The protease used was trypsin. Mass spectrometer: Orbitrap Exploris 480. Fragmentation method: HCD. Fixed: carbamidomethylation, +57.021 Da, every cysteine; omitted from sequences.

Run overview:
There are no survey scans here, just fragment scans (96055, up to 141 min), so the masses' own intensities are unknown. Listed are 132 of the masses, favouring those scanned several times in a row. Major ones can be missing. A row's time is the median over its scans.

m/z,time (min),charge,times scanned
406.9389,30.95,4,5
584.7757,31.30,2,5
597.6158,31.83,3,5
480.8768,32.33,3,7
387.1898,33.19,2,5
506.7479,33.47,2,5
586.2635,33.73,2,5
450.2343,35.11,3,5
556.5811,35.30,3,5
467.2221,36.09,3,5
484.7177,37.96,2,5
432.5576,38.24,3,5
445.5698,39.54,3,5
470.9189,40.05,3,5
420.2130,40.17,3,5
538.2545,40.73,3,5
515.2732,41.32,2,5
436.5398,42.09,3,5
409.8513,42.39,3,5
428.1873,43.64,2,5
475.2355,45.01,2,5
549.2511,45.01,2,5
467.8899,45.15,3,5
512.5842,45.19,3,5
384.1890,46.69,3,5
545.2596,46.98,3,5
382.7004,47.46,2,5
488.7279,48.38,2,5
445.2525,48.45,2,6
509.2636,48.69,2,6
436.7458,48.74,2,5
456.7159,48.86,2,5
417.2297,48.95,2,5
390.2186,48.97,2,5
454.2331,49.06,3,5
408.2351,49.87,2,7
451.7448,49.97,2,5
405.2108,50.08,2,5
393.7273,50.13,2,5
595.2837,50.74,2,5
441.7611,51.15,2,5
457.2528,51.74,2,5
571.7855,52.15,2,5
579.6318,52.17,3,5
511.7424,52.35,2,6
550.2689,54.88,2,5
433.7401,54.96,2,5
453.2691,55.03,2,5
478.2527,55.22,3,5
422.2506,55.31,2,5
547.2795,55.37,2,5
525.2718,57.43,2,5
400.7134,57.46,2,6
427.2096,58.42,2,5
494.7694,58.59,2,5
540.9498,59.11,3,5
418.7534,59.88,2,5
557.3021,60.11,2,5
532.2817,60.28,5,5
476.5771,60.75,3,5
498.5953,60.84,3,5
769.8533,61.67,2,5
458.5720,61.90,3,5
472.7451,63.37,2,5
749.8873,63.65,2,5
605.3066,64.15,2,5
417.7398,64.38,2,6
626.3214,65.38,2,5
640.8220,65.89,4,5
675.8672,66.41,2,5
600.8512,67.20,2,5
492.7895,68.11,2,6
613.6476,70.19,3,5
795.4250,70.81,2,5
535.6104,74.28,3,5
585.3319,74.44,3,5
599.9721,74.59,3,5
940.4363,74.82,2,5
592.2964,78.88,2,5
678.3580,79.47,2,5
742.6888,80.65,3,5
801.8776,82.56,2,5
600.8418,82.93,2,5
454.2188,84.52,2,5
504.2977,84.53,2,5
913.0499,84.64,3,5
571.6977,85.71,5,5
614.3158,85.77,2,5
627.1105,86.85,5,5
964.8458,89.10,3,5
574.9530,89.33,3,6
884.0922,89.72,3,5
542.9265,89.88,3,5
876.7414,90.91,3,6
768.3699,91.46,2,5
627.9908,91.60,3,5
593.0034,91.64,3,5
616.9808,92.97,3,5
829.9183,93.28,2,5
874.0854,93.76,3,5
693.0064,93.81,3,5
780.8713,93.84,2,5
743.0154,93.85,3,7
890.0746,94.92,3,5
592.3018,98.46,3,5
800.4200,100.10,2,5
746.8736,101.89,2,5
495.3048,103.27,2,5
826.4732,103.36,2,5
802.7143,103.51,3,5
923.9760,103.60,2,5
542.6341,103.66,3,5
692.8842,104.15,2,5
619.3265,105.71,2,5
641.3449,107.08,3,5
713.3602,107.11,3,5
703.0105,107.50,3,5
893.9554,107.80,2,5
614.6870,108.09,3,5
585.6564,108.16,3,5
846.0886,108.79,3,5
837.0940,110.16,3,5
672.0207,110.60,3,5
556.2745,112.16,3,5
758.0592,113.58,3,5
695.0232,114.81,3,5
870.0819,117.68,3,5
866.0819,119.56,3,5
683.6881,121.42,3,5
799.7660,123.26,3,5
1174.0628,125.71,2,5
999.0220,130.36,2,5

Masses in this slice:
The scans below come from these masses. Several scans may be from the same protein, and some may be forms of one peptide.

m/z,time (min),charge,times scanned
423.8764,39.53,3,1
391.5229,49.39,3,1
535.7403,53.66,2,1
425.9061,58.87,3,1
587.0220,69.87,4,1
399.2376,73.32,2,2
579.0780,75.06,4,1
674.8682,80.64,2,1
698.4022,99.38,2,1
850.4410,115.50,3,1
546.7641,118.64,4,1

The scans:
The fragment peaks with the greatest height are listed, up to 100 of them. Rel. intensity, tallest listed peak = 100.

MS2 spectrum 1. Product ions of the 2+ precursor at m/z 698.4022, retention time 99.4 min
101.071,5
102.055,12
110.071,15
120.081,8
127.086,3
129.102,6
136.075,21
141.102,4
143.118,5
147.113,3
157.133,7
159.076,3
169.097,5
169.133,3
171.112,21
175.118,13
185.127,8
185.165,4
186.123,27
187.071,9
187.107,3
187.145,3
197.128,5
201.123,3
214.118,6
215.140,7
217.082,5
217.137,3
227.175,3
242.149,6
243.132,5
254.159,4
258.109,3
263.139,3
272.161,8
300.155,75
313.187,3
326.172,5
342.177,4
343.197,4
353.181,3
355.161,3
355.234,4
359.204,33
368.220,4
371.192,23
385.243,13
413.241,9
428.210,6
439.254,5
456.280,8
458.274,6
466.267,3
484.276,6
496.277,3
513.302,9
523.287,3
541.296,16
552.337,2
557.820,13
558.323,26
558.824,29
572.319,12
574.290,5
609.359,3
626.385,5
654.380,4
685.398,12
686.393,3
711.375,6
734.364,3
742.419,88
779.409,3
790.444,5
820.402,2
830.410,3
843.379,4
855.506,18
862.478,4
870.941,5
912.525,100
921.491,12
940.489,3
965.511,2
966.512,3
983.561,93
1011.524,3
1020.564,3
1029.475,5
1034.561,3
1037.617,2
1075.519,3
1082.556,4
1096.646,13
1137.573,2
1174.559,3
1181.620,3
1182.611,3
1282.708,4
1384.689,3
First choice: LGEIAGIGLNVPSR
Certainty: confident
Protein: Purine deaminase (RL0523, Q1MLY7, Rhizobium johnstonii)
Annotation:
y_1+	175.118
y_3+	359.204
y_4+	458.274
y_5+	572.319
y_6+	685.398
y_7+	742.419
y_8+	855.506
y_9+	912.525
y_10+	983.561
y_11+	1096.646
y_13+	1282.708
b_2+	171.112
b_3+	300.155
b_4+	413.241
b_5+	484.276
b_6+	541.296
b_7+	654.380
y_3-NH3+	342.177
b_5-H2O+	466.267
b_6-H2O+	523.287
b_11-NH3+	1020.564
a_2+	143.118
a_3+	272.161
a_4+	385.243
a_5+	456.280
a_6+	513.302
a_7+	626.385
internal IA-CO	157.133
internal GE-CO	159.076
internal VP-CO	169.133
internal IA	185.127
internal NV-CO	186.123
internal GE	187.071
internal VP	197.128
internal NV	214.118
internal EI-CO	215.140
internal IAG	242.149
internal EI	243.132
internal IAGI	355.234
internal GEIA	371.192
imm E	102.055

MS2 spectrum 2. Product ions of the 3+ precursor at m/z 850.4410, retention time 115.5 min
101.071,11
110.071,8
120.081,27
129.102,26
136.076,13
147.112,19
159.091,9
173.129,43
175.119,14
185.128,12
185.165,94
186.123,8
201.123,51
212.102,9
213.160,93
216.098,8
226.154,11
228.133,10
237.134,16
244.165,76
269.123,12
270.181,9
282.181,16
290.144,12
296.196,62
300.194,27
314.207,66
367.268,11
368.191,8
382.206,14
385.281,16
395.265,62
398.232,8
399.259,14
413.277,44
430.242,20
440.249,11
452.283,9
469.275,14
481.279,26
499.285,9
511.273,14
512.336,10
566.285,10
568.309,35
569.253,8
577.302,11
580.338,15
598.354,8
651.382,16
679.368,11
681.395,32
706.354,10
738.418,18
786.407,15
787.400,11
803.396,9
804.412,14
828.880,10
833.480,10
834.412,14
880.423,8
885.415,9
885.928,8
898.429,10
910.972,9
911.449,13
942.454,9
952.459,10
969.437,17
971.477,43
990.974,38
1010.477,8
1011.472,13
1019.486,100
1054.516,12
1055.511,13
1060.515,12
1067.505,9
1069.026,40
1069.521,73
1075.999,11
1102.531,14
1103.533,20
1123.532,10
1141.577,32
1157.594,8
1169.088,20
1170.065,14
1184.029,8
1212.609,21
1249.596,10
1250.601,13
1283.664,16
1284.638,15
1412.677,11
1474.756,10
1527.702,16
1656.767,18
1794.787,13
First choice: IVTVVGPNLEDEAAAVHQEFWPK
Certainty: confident
Protein: Purine deaminase (RL0523, Q1MLY7, Rhizobium johnstonii)
Annotation:
y_1+	147.112
y_2+	244.165
y_3+	430.242
y_4+	577.302
y_5+	706.354
y_6+	834.412
y_7+	971.477
y_9+	1141.577
y_10+	1212.609
y_11+	1283.664
y_12+	1412.677
y_13+	1527.702
y_14+	1656.767
y_14++	828.880
y_15++	885.415
y_16++	942.454
y_17++	990.974
y_18++	1019.486
y_19++	1069.026
y_21++	1169.088
b_2+	213.160
b_3+	314.207
b_4+	413.277
b_5+	512.336
b_20++	1060.515
y_1-H2O+	129.102
y_2-H2O+	226.154
y_18-H2O++	1010.477
b_3-H2O+	296.196
b_4-H2O+	395.265
a_2+	185.165
a_4+	385.281
internal VT-CO	173.129
internal VT	201.123
internal PN	212.102
internal NL	228.133
internal VH	237.134
internal GPN	269.123
internal VTV-H2O	282.181
internal VTV	300.194
internal VGPN	368.191
internal GPNL	382.206
internal VTVV	399.259
internal PNLED	569.253
imm Q	101.071
imm H	110.071
imm F	120.081
imm W	159.091
y_19++ 13C	1069.521

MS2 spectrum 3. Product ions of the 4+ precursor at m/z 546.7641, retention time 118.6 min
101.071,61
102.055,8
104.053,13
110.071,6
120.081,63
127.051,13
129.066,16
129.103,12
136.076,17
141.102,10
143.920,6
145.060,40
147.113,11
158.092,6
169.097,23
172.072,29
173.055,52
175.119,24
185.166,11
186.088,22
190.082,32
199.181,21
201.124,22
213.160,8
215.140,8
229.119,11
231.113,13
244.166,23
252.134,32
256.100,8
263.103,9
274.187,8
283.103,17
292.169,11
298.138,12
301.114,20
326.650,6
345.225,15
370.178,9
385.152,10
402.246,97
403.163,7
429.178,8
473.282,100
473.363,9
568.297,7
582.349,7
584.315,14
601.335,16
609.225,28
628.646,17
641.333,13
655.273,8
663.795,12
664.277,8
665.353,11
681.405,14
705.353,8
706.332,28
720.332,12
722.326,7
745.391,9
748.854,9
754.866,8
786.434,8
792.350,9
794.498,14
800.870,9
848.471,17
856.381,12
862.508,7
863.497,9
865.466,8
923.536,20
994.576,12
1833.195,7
First choice: unassigned

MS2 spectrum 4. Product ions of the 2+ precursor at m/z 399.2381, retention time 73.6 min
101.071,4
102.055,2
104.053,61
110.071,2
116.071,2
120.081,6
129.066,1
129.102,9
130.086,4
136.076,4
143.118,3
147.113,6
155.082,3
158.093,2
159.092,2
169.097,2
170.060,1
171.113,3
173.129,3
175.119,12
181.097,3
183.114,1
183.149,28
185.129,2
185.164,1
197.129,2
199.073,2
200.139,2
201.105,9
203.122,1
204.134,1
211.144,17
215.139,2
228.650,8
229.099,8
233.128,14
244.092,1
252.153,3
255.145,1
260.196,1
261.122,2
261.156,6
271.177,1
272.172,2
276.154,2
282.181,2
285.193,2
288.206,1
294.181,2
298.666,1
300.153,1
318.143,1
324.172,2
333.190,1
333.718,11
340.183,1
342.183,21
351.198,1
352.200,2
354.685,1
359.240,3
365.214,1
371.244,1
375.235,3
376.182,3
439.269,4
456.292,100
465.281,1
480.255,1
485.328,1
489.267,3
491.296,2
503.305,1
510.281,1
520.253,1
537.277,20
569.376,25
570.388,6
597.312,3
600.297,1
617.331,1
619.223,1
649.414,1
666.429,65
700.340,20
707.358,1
First choice: MPLPALR
Certainty: confident
Protein: Enoyl-CoA hydratase (pRL120176, Q1M4T2, Rhizobium johnstonii)
Annotation:
y_1+	175.119
y_2+	288.206
y_3+	359.240
y_4+	456.292
y_4++	228.650
y_5+	569.376
y_5++	285.193
y_6+	666.429
y_6++	333.718
b_2+	229.099
b_3+	342.183
y_1-NH3+	158.093
y_2-NH3+	271.177
y_4-NH3+	439.269
b_3-H2O+	324.172
a_2+	201.105
internal PA	169.097
internal PL-CO	183.149
internal AL	185.129
internal PL	211.144
internal LPA	282.181
imm M	104.053

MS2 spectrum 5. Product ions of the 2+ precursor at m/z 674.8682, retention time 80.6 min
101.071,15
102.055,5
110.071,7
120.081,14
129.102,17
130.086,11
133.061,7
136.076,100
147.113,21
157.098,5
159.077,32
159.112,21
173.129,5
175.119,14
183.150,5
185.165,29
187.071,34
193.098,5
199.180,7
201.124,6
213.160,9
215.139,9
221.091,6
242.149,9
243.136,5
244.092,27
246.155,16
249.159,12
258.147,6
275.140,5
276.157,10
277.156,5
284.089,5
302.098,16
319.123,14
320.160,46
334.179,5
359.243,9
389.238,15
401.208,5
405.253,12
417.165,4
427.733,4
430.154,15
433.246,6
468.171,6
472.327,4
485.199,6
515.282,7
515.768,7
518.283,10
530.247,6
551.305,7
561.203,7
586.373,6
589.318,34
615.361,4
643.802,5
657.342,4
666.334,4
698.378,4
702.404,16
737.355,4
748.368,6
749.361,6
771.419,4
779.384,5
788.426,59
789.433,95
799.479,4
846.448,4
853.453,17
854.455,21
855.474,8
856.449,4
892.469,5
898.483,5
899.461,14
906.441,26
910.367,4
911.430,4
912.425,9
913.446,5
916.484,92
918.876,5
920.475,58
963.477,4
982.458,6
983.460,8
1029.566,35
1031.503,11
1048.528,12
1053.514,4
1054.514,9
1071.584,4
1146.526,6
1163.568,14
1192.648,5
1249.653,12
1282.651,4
First choice: VGYLQDSNLIAR
Certainty: confident
Protein: HTH-type transcriptional regulator TtuA (RL0307, Q1MMK5, Rhizobium johnstonii)
Annotation:
y_1+	175.119
y_2+	246.155
y_3+	359.243
y_4+	472.327
y_5+	586.373
y_7+	788.426
y_8+	916.484
y_9+	1029.566
y_9++	515.282
y_10+	1192.648
y_11+	1249.653
b_2+	157.098
b_3+	320.160
b_4+	433.246
y_8-H2O+	898.483
y_8-NH3+	899.461
a_2+	129.102
a_4+	405.253
imm Q	101.071
imm Y	136.076
Likely also present: DADQMSIAEIEK/2 at m/z 675.32, with y_1+ 147.113, b_2+ 187.071, y_2+ 276.157, b_3+ 302.098, y_3+ 389.238, b_4+ 430.154, y_4+ 518.283, y_5+ 589.318, y_6+ 702.404, y_7+ 789.433, y_8+ 920.475, y_9+ 1048.528, y_10+ 1163.568

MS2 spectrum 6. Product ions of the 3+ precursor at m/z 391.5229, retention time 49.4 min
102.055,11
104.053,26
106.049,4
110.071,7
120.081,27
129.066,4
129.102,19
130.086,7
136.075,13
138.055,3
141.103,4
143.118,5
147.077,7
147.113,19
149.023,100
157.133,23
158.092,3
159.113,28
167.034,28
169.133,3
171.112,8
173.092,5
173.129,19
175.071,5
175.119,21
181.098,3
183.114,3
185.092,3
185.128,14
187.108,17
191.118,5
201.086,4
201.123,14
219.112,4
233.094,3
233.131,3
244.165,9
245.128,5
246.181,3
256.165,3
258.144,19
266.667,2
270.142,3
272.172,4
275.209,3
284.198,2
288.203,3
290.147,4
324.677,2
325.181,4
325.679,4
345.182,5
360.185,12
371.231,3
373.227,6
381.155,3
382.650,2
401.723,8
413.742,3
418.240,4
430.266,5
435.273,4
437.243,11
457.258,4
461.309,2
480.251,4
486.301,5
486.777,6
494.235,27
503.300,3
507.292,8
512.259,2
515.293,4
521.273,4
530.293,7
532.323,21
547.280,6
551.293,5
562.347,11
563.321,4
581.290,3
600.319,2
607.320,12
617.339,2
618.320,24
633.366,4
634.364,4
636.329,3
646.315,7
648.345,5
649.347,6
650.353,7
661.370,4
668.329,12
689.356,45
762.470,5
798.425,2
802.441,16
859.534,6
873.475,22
First choice: MENHEPFLR
Certainty: fairly confident
Protein: Purine deaminase (RL0523, Q1MLY7, Rhizobium johnstonii)
Annotation:
y_1+	175.119
y_2+	288.203
y_3+	435.273
y_4+	532.323
y_4++	266.667
y_5+	661.370
y_6+	798.425
y_1-NH3+	158.092
y_3-NH3+	418.240
y_4-NH3+	515.293
y_8-H2O++	512.259
a_2+	233.094
imm E	102.055
imm M	104.053
imm H	110.071
imm F	120.081
Likely also present: ISVAIAAEKDR/3 at m/z 391.56, with b_2+ 201.123, y_2+ 290.147, b_4+ 371.231, y_5+ 618.320, y_6+ 689.356, y_7+ 802.441, y_8+ 873.475

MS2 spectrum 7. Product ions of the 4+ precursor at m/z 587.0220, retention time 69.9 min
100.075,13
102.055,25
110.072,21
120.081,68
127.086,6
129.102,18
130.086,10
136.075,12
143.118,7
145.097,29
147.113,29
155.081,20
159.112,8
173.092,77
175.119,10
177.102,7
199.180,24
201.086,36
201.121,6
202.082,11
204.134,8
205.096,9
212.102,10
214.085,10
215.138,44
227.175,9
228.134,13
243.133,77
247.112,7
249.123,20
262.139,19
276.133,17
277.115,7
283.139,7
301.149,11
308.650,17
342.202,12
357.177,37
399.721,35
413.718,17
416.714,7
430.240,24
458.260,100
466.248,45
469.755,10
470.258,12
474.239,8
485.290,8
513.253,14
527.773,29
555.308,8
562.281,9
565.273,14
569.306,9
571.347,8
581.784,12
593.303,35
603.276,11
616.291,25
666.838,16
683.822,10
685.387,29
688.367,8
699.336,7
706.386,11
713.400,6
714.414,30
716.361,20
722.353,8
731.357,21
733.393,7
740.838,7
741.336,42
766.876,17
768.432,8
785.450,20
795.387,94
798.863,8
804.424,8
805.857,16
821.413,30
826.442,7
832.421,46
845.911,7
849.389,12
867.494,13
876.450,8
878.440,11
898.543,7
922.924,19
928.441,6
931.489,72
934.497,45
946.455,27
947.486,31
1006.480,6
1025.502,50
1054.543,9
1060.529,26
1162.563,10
First choice: AENSVFTGHDMTNHAEMNLVK
Certainty: fairly confident
Protein: Purine deaminase (RL0523, Q1MLY7, Rhizobium johnstonii)
Annotation:
y_1+	147.113
y_6+	733.393
y_7+	804.424
y_14++	798.863
y_15++	849.389
y_16++	922.924
b_2+	201.086
y_1-H2O+	129.102
y_1-NH3+	130.086
y_6-NH3+	716.361
a_2+	173.092
imm E	102.055
imm H	110.072
imm F	120.081
Likely also present: IEVM[+15.9949]NIPVDK/2 at m/z 587.31, with b_2+ 243.133, y_2+ 262.139, b_3+ 342.202, y_4+ 458.260, y_5+ 571.347, b_5+ 603.276, y_6+ 685.387, y_7+ 832.421, y_8+ 931.489, y_9+ 1060.529

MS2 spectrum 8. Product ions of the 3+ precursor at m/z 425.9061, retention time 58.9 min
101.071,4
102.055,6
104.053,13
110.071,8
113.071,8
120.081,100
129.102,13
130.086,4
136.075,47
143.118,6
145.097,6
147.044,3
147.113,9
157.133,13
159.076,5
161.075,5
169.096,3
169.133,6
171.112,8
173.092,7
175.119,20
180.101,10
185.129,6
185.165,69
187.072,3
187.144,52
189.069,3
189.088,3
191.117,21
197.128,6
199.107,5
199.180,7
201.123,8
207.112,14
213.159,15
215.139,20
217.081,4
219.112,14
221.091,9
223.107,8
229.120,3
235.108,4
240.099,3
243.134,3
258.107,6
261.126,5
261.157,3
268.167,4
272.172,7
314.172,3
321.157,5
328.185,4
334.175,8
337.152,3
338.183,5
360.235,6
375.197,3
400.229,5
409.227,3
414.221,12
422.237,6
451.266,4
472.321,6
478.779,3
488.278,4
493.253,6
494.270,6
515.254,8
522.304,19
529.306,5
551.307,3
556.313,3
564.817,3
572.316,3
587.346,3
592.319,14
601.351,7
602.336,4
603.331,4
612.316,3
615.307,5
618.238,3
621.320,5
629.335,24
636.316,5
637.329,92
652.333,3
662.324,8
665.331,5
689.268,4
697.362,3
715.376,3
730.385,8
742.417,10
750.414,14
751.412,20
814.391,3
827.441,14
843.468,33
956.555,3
First choice: FATITINRPDK
Certainty: confident
Protein: Enoyl-CoA hydratase (pRL120176, Q1M4T2, Rhizobium johnstonii)
Annotation:
y_1+	147.113
y_3++	180.101
y_5+	629.335
y_6+	742.417
y_7+	843.468
y_7++	422.237
y_8+	956.555
y_8++	478.779
y_9++	529.306
y_10++	564.817
b_2+	219.112
y_1-H2O+	129.102
y_1-NH3+	130.086
y_10-NH3++	556.313
a_2+	191.117
imm F	120.081

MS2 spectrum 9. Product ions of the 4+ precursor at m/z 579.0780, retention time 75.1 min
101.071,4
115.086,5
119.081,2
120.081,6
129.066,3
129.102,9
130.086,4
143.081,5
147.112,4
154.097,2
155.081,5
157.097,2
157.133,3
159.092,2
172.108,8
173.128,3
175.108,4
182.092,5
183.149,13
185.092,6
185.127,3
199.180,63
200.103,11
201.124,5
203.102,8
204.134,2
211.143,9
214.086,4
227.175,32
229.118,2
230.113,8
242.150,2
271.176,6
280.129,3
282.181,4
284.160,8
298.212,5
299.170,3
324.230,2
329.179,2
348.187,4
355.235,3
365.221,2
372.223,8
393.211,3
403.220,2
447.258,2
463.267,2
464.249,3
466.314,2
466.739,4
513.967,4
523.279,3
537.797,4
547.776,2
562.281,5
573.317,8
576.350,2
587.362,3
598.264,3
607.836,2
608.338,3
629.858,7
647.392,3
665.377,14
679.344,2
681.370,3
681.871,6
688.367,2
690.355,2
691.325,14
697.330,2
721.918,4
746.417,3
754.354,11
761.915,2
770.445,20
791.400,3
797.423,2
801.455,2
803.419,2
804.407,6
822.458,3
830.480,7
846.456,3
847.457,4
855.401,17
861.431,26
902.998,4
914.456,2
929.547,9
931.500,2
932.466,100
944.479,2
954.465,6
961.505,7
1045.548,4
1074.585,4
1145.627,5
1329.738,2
First choice: not identified
A peptide near this m/z would explain some peaks: LIAGLEDVSGGK/2 at m/z 579.82, with y_1+ 147.112, y_2+ 204.134, b_2+ 227.175, b_3+ 298.212, y_4+ 348.187, b_4+ 355.235, y_5+ 447.258, y_6+ 562.281, y_7+ 691.325, y_8+ 804.407, y_9+ 861.431, y_10+ 932.466, y_11+ 1045.548

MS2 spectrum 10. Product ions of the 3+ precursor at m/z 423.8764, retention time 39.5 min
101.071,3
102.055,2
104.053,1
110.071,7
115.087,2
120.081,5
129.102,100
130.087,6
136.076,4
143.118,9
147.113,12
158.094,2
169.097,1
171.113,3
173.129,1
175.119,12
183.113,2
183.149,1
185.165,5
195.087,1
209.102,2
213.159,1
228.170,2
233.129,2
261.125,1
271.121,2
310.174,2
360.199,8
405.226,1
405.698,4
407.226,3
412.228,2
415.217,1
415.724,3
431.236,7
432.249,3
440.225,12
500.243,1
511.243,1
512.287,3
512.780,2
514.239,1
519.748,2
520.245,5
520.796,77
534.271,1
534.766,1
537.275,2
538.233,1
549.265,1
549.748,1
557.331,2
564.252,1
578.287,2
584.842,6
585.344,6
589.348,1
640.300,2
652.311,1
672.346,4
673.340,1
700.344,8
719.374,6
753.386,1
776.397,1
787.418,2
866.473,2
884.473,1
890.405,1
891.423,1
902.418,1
First choice: none found

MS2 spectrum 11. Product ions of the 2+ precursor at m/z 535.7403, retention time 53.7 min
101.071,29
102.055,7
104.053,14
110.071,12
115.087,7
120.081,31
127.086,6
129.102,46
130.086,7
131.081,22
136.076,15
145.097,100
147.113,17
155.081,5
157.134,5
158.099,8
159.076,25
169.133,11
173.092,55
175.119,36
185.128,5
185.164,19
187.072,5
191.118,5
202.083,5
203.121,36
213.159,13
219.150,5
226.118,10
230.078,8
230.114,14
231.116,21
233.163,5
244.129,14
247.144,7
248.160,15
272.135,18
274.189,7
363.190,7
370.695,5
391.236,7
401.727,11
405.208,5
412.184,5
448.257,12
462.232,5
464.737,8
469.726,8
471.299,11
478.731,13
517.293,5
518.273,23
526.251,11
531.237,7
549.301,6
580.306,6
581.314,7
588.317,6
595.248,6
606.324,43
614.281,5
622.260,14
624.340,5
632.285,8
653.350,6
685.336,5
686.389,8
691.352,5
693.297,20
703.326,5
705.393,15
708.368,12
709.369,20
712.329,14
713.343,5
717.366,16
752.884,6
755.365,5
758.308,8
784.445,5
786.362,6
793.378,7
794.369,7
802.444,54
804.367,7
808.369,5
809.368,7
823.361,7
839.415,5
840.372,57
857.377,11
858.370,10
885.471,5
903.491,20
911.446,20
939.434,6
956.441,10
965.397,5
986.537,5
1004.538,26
First choice: MVFACSEAR
Certainty: confident
Protein: Purine deaminase (RL0523, Q1MLY7, Rhizobium johnstonii)
Annotation:
y_1+	175.119
y_4+	462.232
y_5+	622.260
y_6+	693.297
y_7+	840.372
y_8+	939.434
b_2+	231.116
a_2+	203.121
imm E	102.055
imm M	104.053
imm F	120.081
Likely also present: TAADDKTTPVGTGPFK/3 at m/z 535.94, with y_1+ 147.113, b_2+ 173.092, b_3+ 244.129, y_3+ 391.236, y_4+ 448.257, y_5+ 549.301, y_6+ 606.324, b_7+ 703.326, y_7+ 705.393, y_8+ 802.444, b_8+ 804.367, y_9+ 903.491, y_10+ 1004.538

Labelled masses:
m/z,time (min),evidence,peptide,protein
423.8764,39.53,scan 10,unlabelled,-
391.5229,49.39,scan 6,MENHEPFLR,Purine deaminase (Q1MLY7)
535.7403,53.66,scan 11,MVFACSEAR,Purine deaminase (Q1MLY7)
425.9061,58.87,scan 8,FATITINRPDK,Enoyl-CoA hydratase (Q1M4T2)
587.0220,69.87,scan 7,AENSVFTGHDMTNHAEMNLVK,Purine deaminase (Q1MLY7)
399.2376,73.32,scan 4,MPLPALR,Enoyl-CoA hydratase (Q1M4T2)
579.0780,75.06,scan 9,unlabelled,-
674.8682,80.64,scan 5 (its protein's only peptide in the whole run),VGYLQDSNLIAR,HTH-type transcriptional regulator TtuA (Q1MMK5) (rests on one peptide)
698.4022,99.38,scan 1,LGEIAGIGLNVPSR,Purine deaminase (Q1MLY7)
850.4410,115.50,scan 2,IVTVVGPNLEDEAAAVHQEFWPK,Purine deaminase (Q1MLY7)
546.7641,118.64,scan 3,unlabelled,-

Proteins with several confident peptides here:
- Scans 1, 2, 6, 7 and 11: 5 peptides of Purine deaminase (RL0523, Q1MLY7, Rhizobium johnstonii). These scans cover residues 1-9, 40-60, 98-120 and 129-151 of its 156 residues.
- Scans 4 and 8: 2 peptides of Enoyl-CoA hydratase (pRL120176, Q1M4T2, Rhizobium johnstonii). These scans cover residues 16-26 and 201-207 of its 269 residues.